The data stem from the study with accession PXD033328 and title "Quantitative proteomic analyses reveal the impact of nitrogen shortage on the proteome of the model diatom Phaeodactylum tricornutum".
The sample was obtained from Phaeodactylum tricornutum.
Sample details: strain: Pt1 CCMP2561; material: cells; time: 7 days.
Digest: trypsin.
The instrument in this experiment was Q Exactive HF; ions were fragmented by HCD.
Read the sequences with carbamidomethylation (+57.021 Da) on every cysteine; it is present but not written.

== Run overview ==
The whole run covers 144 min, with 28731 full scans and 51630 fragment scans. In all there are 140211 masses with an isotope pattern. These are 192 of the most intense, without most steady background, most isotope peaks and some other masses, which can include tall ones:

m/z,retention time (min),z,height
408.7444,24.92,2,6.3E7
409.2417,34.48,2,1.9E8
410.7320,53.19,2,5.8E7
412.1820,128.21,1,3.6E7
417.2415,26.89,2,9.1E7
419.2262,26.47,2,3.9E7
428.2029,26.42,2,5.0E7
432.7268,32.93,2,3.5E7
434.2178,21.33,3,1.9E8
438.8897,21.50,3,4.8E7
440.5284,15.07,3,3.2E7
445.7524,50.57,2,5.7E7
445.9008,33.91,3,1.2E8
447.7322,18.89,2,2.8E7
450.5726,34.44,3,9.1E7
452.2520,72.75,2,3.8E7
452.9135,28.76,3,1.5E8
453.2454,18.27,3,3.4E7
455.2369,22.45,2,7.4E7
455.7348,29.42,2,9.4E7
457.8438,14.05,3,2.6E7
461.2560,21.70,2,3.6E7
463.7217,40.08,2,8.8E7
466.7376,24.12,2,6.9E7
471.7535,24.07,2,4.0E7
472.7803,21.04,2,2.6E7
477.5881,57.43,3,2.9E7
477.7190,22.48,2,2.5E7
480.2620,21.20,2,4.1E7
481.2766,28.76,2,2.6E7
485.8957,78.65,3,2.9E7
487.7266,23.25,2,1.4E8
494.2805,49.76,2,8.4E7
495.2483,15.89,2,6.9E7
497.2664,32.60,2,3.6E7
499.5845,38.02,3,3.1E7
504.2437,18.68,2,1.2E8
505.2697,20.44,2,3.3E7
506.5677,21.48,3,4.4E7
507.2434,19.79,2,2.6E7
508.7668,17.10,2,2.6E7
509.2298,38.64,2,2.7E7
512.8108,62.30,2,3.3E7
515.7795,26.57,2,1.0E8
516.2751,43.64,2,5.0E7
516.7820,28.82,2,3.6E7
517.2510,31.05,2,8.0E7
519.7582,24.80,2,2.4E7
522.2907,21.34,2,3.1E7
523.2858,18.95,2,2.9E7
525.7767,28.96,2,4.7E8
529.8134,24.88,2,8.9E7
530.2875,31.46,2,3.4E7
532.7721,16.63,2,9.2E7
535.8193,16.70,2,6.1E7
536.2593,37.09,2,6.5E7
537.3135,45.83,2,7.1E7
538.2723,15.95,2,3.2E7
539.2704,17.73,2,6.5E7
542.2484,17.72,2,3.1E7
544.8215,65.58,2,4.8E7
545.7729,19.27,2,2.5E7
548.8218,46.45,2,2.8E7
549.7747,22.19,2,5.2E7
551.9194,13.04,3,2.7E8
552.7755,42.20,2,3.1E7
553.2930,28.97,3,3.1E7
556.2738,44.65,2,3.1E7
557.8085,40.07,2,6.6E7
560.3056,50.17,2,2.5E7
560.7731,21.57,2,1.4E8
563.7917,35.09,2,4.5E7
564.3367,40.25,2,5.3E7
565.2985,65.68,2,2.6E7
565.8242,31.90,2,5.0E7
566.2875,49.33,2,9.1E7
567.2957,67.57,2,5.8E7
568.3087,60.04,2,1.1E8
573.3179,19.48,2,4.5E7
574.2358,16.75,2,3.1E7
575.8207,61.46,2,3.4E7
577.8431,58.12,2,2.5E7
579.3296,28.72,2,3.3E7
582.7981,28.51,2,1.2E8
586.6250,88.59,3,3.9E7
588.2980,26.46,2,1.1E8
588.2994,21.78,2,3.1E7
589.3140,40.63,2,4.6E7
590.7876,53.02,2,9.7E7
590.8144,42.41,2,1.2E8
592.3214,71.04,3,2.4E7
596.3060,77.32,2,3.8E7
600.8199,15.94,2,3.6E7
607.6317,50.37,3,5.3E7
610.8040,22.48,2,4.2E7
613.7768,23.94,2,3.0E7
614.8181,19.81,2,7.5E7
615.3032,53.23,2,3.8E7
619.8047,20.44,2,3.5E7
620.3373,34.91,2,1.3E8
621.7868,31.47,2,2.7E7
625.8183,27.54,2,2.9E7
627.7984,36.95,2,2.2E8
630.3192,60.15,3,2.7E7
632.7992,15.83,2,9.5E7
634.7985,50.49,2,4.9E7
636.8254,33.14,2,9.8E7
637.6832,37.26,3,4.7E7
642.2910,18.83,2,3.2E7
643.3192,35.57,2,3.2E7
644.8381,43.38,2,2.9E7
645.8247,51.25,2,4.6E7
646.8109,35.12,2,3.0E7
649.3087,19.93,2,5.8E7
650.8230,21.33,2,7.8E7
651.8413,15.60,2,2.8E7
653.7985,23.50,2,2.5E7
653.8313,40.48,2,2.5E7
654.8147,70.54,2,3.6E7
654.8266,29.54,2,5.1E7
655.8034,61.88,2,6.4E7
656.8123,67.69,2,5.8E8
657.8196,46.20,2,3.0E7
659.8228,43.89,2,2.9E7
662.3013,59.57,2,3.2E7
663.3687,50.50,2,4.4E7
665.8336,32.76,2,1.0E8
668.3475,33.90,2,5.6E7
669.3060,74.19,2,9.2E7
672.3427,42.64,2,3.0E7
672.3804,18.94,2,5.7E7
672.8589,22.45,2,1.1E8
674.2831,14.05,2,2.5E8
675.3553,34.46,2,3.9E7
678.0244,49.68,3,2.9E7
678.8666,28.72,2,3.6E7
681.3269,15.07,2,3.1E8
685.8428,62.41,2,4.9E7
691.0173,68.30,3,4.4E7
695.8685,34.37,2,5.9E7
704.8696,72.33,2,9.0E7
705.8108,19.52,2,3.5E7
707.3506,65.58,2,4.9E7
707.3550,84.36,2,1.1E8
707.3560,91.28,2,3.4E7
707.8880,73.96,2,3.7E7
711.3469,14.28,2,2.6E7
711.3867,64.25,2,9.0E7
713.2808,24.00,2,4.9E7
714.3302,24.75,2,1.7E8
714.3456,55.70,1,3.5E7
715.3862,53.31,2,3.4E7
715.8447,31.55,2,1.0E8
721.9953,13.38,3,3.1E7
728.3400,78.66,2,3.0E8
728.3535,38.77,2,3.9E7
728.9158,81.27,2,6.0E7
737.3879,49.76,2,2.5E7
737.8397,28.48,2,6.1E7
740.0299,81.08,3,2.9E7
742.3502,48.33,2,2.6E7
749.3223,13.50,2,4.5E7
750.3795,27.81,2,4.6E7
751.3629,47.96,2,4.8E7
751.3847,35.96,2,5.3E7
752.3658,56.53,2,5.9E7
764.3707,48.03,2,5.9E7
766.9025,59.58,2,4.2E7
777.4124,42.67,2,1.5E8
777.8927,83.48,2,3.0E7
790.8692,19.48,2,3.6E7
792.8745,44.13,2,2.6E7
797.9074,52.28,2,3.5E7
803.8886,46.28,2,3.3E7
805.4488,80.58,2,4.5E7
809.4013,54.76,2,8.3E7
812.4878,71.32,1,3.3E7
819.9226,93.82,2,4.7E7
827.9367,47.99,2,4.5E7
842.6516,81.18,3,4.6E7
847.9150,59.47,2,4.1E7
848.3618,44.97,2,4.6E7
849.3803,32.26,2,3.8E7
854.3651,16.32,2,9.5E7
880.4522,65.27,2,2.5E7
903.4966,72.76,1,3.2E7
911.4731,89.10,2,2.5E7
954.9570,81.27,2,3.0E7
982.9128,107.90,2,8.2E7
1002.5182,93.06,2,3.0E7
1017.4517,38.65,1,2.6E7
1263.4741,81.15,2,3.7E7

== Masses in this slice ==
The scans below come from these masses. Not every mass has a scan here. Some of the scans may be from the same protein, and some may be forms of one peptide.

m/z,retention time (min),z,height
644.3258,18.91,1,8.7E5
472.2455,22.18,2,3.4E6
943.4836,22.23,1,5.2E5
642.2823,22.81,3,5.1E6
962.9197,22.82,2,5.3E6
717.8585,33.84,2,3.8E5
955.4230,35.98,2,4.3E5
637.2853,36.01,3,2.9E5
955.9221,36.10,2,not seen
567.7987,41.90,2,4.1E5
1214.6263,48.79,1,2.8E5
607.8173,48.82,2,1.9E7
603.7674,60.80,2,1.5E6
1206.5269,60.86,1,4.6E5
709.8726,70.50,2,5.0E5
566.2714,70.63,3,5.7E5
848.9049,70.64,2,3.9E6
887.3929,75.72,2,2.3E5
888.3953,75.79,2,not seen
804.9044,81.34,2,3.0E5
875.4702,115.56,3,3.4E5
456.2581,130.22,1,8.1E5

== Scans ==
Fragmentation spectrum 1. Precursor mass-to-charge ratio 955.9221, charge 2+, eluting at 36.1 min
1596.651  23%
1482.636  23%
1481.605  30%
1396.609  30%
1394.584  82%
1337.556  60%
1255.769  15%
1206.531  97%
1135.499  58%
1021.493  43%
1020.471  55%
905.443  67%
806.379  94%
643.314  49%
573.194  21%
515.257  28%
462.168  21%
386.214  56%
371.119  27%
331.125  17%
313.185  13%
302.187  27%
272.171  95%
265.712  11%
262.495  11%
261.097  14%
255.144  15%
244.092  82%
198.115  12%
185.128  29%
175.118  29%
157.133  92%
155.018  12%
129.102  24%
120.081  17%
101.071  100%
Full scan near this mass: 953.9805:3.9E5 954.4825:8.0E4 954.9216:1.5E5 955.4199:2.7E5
Matches:
#1 AIQDSGMADDVYQENPR picked at isotope +2 (high)
Interpreted peaks: 175.118 [y1], 272.171 [y2], 386.214 [y3], 515.257 [y4], 643.314 [y5], 806.379 [y6], 905.443 [y7], 1020.471 [y8], 1135.499 [y9], 1206.531 [y10], 1596.651 [y14], 185.128 [b2], 313.185 [b3], 1394.584 [b13], 255.144 [y2-NH3], 157.133 [a2], 244.092 [QD internal], 331.125 [QDS internal], 101.071 [Q immonium]

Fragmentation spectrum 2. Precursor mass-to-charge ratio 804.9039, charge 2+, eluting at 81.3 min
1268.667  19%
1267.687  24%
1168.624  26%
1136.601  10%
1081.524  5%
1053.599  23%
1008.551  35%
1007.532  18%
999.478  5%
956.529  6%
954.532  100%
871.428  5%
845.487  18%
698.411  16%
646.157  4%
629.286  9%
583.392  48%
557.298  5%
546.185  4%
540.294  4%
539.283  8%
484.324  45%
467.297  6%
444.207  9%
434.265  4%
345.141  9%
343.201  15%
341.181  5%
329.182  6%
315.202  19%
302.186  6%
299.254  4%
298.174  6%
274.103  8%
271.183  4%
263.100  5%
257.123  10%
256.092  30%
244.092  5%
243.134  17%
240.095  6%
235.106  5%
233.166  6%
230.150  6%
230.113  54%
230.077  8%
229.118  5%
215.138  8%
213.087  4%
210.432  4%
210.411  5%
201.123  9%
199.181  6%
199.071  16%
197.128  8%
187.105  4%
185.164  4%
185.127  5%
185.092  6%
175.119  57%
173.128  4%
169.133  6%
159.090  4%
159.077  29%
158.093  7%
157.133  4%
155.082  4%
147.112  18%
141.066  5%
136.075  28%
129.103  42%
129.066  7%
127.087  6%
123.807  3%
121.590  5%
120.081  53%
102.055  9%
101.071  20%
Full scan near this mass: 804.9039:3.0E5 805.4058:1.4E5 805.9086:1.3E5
Matches:
#1 DTGAQQYFDVPLVR (high)
Interpreted peaks: 175.119 [y1], 484.324 [y4], 583.392 [y5], 845.487 [y7], 1008.551 [y8], 1136.601 [y9], 274.103 [b3], 345.141 [b4], 158.093 [y1-NH3], 467.297 [y4-NH3], 199.071 [b2-H2O], 256.092 [b3-H2O], 230.113 [TGA internal], 257.123 [GAQ internal], 101.071 [Q immonium], 120.081 [F immonium], 136.075 [Y immonium]

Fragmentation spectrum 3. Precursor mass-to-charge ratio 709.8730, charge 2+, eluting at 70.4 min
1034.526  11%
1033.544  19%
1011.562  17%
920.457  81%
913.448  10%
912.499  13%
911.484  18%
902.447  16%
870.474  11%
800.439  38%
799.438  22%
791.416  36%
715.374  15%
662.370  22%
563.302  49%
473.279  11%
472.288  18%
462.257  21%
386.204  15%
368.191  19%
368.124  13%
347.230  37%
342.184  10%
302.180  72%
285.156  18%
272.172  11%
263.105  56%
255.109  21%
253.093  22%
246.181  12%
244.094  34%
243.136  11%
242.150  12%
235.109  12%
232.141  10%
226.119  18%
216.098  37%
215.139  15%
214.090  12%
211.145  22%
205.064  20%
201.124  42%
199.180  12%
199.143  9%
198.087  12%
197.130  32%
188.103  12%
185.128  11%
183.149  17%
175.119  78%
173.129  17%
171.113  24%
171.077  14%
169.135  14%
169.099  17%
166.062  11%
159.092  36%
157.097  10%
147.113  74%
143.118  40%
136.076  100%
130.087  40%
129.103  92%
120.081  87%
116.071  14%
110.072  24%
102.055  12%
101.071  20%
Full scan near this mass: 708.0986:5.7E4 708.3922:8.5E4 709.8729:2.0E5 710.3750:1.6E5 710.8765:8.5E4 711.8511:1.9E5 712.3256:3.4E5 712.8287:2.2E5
Matches:
#1 LGNTLEEVTDSLK (high)
Interpreted peaks: 147.113 [y1], 347.230 [y3], 462.257 [y4], 563.302 [y5], 662.370 [y6], 791.416 [y7], 920.457 [y8], 1033.544 [y9], 171.113 [b2], 285.156 [b3], 386.204 [b4], 129.103 [y1-H2O], 130.087 [y1-NH3], 902.447 [y8-H2O], 368.191 [b4-H2O], 143.118 [a2], 102.055 [E immonium]

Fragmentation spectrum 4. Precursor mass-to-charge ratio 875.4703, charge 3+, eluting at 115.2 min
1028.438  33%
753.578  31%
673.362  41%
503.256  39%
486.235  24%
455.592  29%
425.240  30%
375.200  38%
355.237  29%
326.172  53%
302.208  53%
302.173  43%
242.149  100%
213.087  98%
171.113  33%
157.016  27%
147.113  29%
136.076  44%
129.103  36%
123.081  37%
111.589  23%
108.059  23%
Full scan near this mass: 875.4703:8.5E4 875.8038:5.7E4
Matches:
#1 VAAIIGQGGTSIPDIVETVEAVQGGNK picked at isotope +1 (fairly high)
Interpreted peaks: 147.113 [y1], 375.200 [y4], 503.256 [y5], 673.362 [y7], 171.113 [b2], 242.149 [b3], 355.237 [b4], 129.103 [y1-H2O], 486.235 [y5-NH3], 302.173 [TSI internal], 326.172 [IPD internal], 425.240 [PDIV internal]

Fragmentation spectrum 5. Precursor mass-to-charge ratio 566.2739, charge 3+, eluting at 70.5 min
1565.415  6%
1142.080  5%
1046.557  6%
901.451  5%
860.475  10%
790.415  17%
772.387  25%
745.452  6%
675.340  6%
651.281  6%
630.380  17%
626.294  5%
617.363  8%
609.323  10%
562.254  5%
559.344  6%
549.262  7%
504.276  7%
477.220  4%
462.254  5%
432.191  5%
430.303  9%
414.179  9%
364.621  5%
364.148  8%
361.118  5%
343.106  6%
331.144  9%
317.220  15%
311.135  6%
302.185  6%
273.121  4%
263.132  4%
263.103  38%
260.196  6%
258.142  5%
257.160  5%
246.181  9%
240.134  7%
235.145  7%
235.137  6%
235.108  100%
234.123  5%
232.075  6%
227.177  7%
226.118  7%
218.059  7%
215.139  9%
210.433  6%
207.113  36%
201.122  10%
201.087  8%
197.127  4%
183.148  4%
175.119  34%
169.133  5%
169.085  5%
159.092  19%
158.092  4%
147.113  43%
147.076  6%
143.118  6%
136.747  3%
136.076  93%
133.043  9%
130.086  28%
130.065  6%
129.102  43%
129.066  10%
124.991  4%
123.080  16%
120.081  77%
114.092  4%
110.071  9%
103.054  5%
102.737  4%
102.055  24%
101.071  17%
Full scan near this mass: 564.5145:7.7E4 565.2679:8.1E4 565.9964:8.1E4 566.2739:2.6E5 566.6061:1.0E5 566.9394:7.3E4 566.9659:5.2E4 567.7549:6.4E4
Matches:
#1 CGITFAEQCAELGIK (high)
Interpreted peaks: 147.113 [y1], 260.196 [y2], 317.220 [y3], 430.303 [y4], 559.344 [y5], 630.380 [y6], 790.415 [y7], 218.059 [b2], 331.144 [b3], 432.191 [b4], 129.102 [y1-H2O], 130.086 [y1-NH3], 901.451 [y8-NH3], 414.179 [b4-H2O], 133.043 [a1], 343.106 [CAE-H2O internal], 361.118 [CAE internal], 101.071 [Q immonium], 102.055 [E immonium], 120.081 [F immonium]

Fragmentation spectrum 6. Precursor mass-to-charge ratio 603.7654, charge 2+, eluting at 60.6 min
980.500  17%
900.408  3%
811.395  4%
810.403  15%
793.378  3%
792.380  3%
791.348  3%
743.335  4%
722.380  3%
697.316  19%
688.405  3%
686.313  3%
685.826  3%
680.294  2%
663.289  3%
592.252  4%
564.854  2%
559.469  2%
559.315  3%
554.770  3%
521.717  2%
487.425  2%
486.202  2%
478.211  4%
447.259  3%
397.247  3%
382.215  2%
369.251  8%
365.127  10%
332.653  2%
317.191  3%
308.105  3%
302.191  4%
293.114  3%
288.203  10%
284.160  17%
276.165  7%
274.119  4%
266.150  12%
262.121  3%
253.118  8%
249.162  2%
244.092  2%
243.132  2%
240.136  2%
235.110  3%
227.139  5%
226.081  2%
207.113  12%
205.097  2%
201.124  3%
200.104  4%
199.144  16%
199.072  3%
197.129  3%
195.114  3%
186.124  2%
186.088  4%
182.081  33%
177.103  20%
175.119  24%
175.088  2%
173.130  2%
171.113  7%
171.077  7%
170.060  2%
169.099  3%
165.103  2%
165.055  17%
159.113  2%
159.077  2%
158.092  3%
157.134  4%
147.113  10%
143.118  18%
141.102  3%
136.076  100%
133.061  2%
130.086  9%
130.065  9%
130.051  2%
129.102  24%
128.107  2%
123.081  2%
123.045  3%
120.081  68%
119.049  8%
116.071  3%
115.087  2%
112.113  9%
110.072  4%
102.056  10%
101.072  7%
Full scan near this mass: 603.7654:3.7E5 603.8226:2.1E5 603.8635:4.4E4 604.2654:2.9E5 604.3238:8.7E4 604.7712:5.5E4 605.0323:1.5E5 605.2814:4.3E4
Matches:
#1 FCGINAQYAY (fairly high)
Interpreted peaks: 182.081 [y1], 253.118 [y2], 308.105 [b2], 365.127 [b3], 478.211 [b4], 592.252 [b5], 663.289 [b6], 791.348 [b7], 101.072 [Q immonium], 120.081 [F immonium], 136.076 [Y immonium]

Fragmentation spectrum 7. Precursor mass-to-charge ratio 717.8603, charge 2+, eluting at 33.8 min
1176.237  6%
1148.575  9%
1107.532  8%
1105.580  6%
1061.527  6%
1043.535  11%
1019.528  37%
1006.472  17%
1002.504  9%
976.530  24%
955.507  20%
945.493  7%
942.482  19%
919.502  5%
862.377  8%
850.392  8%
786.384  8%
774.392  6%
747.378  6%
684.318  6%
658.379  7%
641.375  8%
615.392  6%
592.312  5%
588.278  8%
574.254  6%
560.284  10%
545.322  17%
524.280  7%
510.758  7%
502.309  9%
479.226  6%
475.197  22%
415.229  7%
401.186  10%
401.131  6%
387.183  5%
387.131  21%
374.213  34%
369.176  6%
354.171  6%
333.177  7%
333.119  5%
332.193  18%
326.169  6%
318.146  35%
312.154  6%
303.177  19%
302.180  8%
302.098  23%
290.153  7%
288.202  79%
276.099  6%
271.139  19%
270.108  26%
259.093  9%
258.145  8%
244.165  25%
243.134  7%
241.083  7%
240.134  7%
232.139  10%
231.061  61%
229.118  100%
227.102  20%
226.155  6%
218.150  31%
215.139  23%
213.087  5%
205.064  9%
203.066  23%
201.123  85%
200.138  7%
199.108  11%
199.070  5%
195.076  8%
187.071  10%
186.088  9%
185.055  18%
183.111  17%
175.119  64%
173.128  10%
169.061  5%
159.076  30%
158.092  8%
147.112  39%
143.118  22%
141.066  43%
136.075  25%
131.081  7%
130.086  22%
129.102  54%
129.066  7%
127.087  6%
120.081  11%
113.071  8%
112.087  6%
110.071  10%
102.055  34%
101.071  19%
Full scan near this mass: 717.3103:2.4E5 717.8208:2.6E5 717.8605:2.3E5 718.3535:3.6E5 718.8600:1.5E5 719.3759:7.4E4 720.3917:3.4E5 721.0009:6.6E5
Matches:
#1 VEVTGVEEIM[Oxidation]GQK (high)
Interpreted peaks: 147.112 [y1], 332.193 [y3], 479.226 [y4], 592.312 [y5], 850.392 [y7], 1006.472 [y9], 1107.532 [y10], 229.118 [b2], 129.102 [y1-H2O], 130.086 [y1-NH3], 258.145 [y2-NH3], 415.229 [y4-CH4SO], 942.482 [y9-CH4SO], 1043.535 [y10-CH4SO], 201.123 [a2], 101.071 [Q immonium], 102.055 [E immonium]

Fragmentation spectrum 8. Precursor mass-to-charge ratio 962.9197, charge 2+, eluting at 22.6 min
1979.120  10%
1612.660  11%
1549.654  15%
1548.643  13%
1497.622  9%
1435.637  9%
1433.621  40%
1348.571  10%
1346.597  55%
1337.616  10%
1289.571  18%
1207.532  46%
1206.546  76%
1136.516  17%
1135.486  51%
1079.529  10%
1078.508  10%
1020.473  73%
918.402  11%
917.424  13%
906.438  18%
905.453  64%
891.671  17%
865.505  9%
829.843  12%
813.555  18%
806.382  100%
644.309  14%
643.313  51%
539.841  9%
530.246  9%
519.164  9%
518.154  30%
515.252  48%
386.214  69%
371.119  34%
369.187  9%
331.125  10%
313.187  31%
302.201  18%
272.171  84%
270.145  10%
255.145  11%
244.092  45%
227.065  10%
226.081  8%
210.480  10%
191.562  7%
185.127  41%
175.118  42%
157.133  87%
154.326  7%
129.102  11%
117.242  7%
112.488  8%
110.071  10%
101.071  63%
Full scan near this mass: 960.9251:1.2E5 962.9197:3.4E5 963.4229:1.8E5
Matches:
#1 AIQDSGM[Oxidation]ADDVYQENPR (high)
Interpreted peaks: 175.118 [y1], 272.171 [y2], 386.214 [y3], 643.313 [y5], 806.382 [y6], 905.453 [y7], 1020.473 [y8], 1135.486 [y9], 1206.546 [y10], 1497.622 [y13], 1612.660 [y14], 185.127 [b2], 313.187 [b3], 515.252 [b5], 255.145 [y2-NH3], 369.187 [y3-NH3], 1289.571 [y11-CH4SO], 1346.597 [y12-CH4SO], 1433.621 [y13-CH4SO], 918.402 [y16-H2O++], 157.133 [a2], 244.092 [QD internal], 331.125 [QDS internal], 101.071 [Q immonium]

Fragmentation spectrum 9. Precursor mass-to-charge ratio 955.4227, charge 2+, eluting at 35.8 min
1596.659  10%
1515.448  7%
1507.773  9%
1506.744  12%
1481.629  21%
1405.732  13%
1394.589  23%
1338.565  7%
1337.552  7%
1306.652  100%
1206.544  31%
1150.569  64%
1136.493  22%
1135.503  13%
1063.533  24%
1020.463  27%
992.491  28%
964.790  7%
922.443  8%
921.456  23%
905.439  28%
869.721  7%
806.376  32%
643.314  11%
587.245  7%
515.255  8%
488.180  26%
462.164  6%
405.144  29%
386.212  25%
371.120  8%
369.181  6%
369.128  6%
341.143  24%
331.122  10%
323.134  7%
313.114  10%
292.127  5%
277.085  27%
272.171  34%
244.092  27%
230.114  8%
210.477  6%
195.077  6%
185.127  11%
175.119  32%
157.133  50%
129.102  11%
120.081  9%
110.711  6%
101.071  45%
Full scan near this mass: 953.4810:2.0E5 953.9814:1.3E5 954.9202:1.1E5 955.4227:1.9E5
Matches:
#1 AIQDSGMADDVYQENPR picked at isotope +1 (high)
Interpreted peaks: 175.119 [y1], 272.171 [y2], 386.212 [y3], 643.314 [y5], 806.376 [y6], 905.439 [y7], 1020.463 [y8], 1135.503 [y9], 1206.544 [y10], 1481.629 [y13], 1596.659 [y14], 185.127 [b2], 1394.589 [b13], 369.181 [y3-NH3], 157.133 [a2], 313.114 [QDS-H2O internal], 323.134 [ENP-H2O internal], 331.122 [QDS internal], 341.143 [ENP internal], 101.071 [Q immonium]

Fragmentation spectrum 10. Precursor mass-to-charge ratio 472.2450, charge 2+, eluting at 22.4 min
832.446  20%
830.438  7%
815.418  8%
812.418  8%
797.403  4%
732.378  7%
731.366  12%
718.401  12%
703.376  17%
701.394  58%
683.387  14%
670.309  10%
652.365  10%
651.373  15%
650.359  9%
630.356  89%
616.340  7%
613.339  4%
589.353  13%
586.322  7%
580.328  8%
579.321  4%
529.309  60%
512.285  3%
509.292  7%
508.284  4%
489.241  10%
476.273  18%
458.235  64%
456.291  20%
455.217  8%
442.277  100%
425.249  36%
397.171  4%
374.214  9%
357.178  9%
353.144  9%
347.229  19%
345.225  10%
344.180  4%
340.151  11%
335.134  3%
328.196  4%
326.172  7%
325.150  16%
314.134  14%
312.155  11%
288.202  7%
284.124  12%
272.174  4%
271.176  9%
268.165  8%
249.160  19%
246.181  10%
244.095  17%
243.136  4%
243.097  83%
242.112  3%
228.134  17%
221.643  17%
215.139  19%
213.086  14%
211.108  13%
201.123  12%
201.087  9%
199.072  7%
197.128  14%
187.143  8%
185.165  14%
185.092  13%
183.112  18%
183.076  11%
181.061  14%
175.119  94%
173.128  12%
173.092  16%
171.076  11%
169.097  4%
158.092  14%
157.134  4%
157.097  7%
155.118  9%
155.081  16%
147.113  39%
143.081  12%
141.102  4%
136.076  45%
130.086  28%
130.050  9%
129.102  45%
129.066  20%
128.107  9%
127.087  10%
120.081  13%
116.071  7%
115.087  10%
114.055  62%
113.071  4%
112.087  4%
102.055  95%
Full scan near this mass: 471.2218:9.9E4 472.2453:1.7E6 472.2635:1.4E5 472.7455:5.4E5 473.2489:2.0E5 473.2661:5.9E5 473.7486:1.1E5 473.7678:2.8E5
Matches:
#1 [Acetyl]-AEATSPGLR (high)
Interpreted peaks: 175.119 [y1], 288.202 [y2], 345.225 [y3], 442.277 [y4], 221.643 [y4++], 529.309 [y5], 630.356 [y6], 701.394 [y7], 830.438 [y8], 114.055 [b1], 243.097 [b2], 314.134 [b3], 158.092 [y1-NH3], 271.176 [y2-NH3], 328.196 [y3-NH3], 425.249 [y4-NH3], 512.285 [y5-NH3], 683.387 [y7-H2O], 812.418 [y8-H2O], 397.171 [b4-H2O], 242.112 [SPG internal], 268.165 [PGL internal], 357.178 [ATSP internal], 102.055 [E immonium], 112.087 [R-NH3 immonium]

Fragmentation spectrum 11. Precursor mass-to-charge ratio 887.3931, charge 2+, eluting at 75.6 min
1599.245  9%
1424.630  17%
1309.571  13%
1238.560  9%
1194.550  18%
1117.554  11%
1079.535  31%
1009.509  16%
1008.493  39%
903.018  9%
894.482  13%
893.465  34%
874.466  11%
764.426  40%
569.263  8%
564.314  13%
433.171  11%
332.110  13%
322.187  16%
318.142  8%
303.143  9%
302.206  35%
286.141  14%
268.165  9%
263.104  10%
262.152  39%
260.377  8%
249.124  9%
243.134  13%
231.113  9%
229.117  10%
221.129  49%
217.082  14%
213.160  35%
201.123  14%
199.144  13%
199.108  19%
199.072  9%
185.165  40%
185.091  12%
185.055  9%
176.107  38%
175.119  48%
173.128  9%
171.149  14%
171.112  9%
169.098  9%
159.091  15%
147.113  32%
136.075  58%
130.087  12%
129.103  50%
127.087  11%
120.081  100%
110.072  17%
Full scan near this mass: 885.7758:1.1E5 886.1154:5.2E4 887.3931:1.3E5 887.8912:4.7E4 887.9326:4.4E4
Matches:
#1 FTTDDDADESIELFR (high)
Interpreted peaks: 175.119 [y1], 322.187 [y2], 564.314 [y4], 764.426 [y6], 893.465 [y7], 1008.493 [y8], 1079.535 [y9], 1194.550 [y10], 1309.571 [y11], 1424.630 [y12], 249.124 [b2], 231.113 [b2-H2O], 221.129 [a2], 332.110 [TDD internal], 120.081 [F immonium]

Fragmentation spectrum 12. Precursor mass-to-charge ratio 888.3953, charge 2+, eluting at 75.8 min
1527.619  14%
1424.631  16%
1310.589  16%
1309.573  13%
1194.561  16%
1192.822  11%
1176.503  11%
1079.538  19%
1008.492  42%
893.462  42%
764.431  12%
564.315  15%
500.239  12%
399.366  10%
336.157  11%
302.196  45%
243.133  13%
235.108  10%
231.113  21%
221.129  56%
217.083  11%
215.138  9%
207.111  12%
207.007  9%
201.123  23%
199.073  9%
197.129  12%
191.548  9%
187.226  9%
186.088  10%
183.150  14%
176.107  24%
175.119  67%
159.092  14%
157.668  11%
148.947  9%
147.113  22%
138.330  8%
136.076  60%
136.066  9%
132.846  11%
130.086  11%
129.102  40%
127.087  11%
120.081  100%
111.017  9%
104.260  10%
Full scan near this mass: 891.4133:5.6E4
Matches:
#1 FTTDDDADESIELFR picked at isotope +2 (high)
Interpreted peaks: 175.119 [y1], 564.315 [y4], 764.431 [y6], 893.462 [y7], 1008.492 [y8], 1079.538 [y9], 1194.561 [y10], 1309.573 [y11], 1424.631 [y12], 231.113 [b2-H2O], 221.129 [a2], 199.073 [TD-H2O internal], 201.123 [SI internal], 215.138 [IE-CO internal], 217.083 [TD internal], 243.133 [IE internal], 120.081 [F immonium]

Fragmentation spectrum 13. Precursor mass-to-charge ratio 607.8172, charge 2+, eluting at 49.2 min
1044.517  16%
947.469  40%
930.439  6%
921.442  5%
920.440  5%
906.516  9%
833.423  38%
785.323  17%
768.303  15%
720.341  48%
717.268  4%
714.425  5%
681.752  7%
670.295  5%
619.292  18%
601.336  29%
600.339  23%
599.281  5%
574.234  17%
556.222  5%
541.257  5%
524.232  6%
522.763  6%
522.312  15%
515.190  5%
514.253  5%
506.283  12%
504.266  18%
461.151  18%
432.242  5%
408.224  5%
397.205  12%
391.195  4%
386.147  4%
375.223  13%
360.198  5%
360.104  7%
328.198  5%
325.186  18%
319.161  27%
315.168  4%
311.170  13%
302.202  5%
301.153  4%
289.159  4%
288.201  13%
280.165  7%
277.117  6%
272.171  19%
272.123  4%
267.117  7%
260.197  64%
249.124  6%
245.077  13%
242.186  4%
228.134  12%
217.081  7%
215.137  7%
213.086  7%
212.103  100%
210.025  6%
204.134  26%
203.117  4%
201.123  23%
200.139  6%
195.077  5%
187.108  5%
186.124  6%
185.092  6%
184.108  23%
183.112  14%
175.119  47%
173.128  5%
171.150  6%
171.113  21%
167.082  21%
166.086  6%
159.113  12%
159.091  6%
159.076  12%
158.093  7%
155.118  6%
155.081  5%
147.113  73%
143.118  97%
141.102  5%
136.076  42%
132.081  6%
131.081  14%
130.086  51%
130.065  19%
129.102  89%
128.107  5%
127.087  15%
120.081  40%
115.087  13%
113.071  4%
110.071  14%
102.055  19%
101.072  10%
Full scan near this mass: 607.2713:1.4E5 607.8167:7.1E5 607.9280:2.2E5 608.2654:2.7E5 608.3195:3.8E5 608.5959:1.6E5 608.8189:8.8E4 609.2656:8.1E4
Matches:
#1 GIPNLTDEDIK (high)
Interpreted peaks: 147.113 [y1], 260.197 [y2], 375.223 [y3], 504.266 [y4], 619.292 [y5], 720.341 [y6], 833.423 [y7], 947.469 [y8], 1044.517 [y9], 522.763 [y9++], 171.113 [b2], 129.102 [y1-H2O], 130.086 [y1-NH3], 242.186 [y2-H2O], 930.439 [y8-NH3], 514.253 [y9-NH3++], 143.118 [a2], 325.186 [IPN internal], 360.104 [DED internal], 461.151 [TDED internal], 541.257 [PNLTD internal], 102.055 [E immonium]

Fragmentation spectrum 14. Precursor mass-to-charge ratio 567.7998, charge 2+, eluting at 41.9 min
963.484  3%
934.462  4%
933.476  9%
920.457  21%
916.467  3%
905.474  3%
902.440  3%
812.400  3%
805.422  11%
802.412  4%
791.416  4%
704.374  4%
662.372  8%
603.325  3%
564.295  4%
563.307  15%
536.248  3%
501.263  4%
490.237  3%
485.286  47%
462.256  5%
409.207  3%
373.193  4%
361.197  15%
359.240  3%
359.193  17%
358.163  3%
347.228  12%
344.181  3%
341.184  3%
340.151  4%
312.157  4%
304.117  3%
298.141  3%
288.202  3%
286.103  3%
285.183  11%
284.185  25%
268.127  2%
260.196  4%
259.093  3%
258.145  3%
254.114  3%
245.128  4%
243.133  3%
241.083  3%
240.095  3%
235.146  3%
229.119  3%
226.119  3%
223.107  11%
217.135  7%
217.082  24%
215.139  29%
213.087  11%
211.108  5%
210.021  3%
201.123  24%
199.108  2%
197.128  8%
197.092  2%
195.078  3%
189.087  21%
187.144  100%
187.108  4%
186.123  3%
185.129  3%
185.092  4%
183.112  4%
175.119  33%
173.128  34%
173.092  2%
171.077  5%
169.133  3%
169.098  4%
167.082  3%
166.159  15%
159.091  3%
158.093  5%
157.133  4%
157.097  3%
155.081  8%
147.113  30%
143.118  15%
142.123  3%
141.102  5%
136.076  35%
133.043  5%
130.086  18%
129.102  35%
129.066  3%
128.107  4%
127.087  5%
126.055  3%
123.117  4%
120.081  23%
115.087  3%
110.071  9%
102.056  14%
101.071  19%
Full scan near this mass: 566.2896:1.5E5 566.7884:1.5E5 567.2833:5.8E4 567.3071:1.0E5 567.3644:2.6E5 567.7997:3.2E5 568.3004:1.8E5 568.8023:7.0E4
Against scan 3, this peptide measures about 284.15 Da lighter. The peaks in common include scan 3's y1, y3, y4, y5, y6, y7 and y8.
Matches:
#1 TLEEVTDSLK (high)
Interpreted peaks: 147.113 [y1], 260.196 [y2], 347.228 [y3], 462.256 [y4], 563.307 [y5], 662.372 [y6], 791.416 [y7], 920.457 [y8], 215.139 [b2], 344.181 [b3], 129.102 [y1-H2O], 130.086 [y1-NH3], 902.440 [y8-H2O], 197.128 [b2-H2O], 187.144 [a2], 340.151 [EEV-H2O internal], 358.163 [EEV internal], 102.056 [E immonium]

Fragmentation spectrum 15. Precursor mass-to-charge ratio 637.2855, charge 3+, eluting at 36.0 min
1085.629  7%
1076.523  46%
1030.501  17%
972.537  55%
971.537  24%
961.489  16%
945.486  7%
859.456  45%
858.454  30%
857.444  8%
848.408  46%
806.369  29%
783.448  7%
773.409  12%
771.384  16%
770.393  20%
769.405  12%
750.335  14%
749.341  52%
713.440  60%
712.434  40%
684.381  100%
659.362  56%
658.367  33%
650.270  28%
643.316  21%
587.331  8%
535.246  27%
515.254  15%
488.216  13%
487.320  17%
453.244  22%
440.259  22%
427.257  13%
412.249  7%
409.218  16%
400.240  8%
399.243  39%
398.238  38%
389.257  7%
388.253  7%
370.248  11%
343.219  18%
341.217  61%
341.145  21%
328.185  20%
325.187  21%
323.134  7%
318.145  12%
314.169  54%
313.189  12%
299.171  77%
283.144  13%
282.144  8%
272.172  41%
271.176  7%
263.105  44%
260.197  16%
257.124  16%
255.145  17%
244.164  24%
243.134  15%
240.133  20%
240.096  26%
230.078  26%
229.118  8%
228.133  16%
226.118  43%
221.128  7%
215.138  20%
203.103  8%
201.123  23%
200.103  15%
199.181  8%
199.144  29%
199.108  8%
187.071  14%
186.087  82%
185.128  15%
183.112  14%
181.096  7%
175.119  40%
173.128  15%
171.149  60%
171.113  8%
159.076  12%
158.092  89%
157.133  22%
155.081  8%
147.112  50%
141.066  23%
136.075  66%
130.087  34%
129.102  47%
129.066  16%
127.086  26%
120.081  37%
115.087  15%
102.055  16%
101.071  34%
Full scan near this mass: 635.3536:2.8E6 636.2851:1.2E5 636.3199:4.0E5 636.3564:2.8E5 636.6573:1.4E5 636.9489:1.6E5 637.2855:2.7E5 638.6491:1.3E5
Matches:
#1 AIQDSGMADDVYQENPR picked at isotope +1 (medium)
Interpreted peaks: 175.119 [y1], 272.172 [y2], 643.316 [y5], 806.369 [y6], 185.128 [b2], 313.189 [b3], 515.254 [b5], 158.092 [y1-NH3], 255.145 [y2-NH3], 157.133 [a2], 101.071 [Q immonium], 102.055 [E immonium], 136.075 [Y immonium]

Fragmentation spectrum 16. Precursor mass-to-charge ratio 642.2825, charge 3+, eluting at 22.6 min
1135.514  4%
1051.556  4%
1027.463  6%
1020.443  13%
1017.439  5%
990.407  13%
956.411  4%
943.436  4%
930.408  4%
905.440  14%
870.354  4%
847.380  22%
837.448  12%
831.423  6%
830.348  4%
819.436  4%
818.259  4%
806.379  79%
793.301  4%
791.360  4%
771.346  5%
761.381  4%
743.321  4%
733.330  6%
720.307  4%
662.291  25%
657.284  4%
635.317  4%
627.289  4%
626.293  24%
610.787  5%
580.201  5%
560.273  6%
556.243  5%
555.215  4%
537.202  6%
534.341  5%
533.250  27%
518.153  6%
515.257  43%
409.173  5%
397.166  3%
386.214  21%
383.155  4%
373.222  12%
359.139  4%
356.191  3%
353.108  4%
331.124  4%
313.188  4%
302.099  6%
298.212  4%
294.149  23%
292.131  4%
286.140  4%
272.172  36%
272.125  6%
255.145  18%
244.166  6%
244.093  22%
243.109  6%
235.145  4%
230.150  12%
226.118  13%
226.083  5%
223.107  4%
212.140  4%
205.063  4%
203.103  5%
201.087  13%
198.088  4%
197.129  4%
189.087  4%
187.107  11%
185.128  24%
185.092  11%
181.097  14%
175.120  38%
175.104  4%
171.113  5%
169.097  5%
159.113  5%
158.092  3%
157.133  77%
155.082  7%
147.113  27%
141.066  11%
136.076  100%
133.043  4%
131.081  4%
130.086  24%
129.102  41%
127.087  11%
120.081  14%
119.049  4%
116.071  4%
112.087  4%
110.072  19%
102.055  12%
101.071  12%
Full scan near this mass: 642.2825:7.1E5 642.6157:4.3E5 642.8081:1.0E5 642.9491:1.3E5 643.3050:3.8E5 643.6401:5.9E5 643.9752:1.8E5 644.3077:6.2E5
The same neutral mass as scan 8, at another charge and at about the same time. Shared peaks include that scan's b2, b3, y1, y2, y3, y6 and y7.
Matches:
#1 AIQDSGM[Oxidation]ADDVYQENPR (high)
Interpreted peaks: 175.120 [y1], 272.172 [y2], 386.214 [y3], 515.257 [y4], 806.379 [y6], 905.440 [y7], 1135.514 [y9], 185.128 [b2], 313.188 [b3], 158.092 [y1-NH3], 255.145 [y2-NH3], 626.293 [y5-NH3], 157.133 [a2], 205.063 [GM[Oxidation] internal], 244.093 [QD internal], 292.131 [YQ internal], 302.099 [ADD internal], 331.124 [QDS internal], 101.071 [Q immonium], 102.055 [E immonium], 112.087 [R-NH3 immonium], 136.076 [Y immonium]

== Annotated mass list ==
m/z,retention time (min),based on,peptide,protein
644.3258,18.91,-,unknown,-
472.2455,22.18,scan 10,[Acetyl]-AEATSPGLR,FABB
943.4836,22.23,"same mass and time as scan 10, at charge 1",[Acetyl]-AEATSPGLR,FABB
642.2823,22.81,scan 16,AIQDSGM[Oxidation]ADDVYQENPR,FABB
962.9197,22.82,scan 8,AIQDSGM[Oxidation]ADDVYQENPR,FABB
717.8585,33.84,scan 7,VEVTGVEEIM[Oxidation]GQK,"Lysine 2,3-aminomutase (A0A8J9SGT4)"
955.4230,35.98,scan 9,AIQDSGMADDVYQENPR picked at isotope +1,FABB
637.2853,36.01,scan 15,AIQDSGMADDVYQENPR picked at isotope +1 (uncertain),"FABB, if the peptide is right"
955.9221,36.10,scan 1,AIQDSGMADDVYQENPR picked at isotope +2,FABB
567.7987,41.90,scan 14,TLEEVTDSLK,FABB
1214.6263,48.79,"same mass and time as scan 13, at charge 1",GIPNLTDEDIK,FABB
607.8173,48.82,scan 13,GIPNLTDEDIK,FABB
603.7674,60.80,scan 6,FCGINAQYAY,FABB
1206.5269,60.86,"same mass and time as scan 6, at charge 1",FCGINAQYAY,FABB
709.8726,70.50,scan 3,LGNTLEEVTDSLK,FABB
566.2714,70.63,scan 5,CGITFAEQCAELGIK,FABB
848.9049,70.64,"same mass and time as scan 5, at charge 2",CGITFAEQCAELGIK,FABB
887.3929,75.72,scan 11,FTTDDDADESIELFR,"Lysine 2,3-aminomutase (A0A8J9SGT4)"
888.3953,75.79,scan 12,FTTDDDADESIELFR picked at isotope +2,"Lysine 2,3-aminomutase (A0A8J9SGT4)"
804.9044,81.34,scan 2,DTGAQQYFDVPLVR,"Lysine 2,3-aminomutase (A0A8J9SGT4)"
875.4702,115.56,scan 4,VAAIIGQGGTSIPDIVETVEAVQGGNK picked at isotope +1,FABB
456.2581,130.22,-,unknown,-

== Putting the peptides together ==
- Scans 1, 3, 4, 5, 6, 8, 9, 10, 13, 14 and 16: 8 peptides of Nodulation protein E (FABB, B7GCM0). These scans cover residues 2-10, 23-35, 39-53, 58-68, 78-87 and 93-136 of its 427 residues. Scan 15 may belong here too.
- Scans 2, 7, 11 and 12: 3 peptides of Lysine 2,3-aminomutase (PTTT1_LOCUS54020, A0A8J9SGT4). These scans cover residues 262-276, 357-370 and 401-413 of its 470 residues.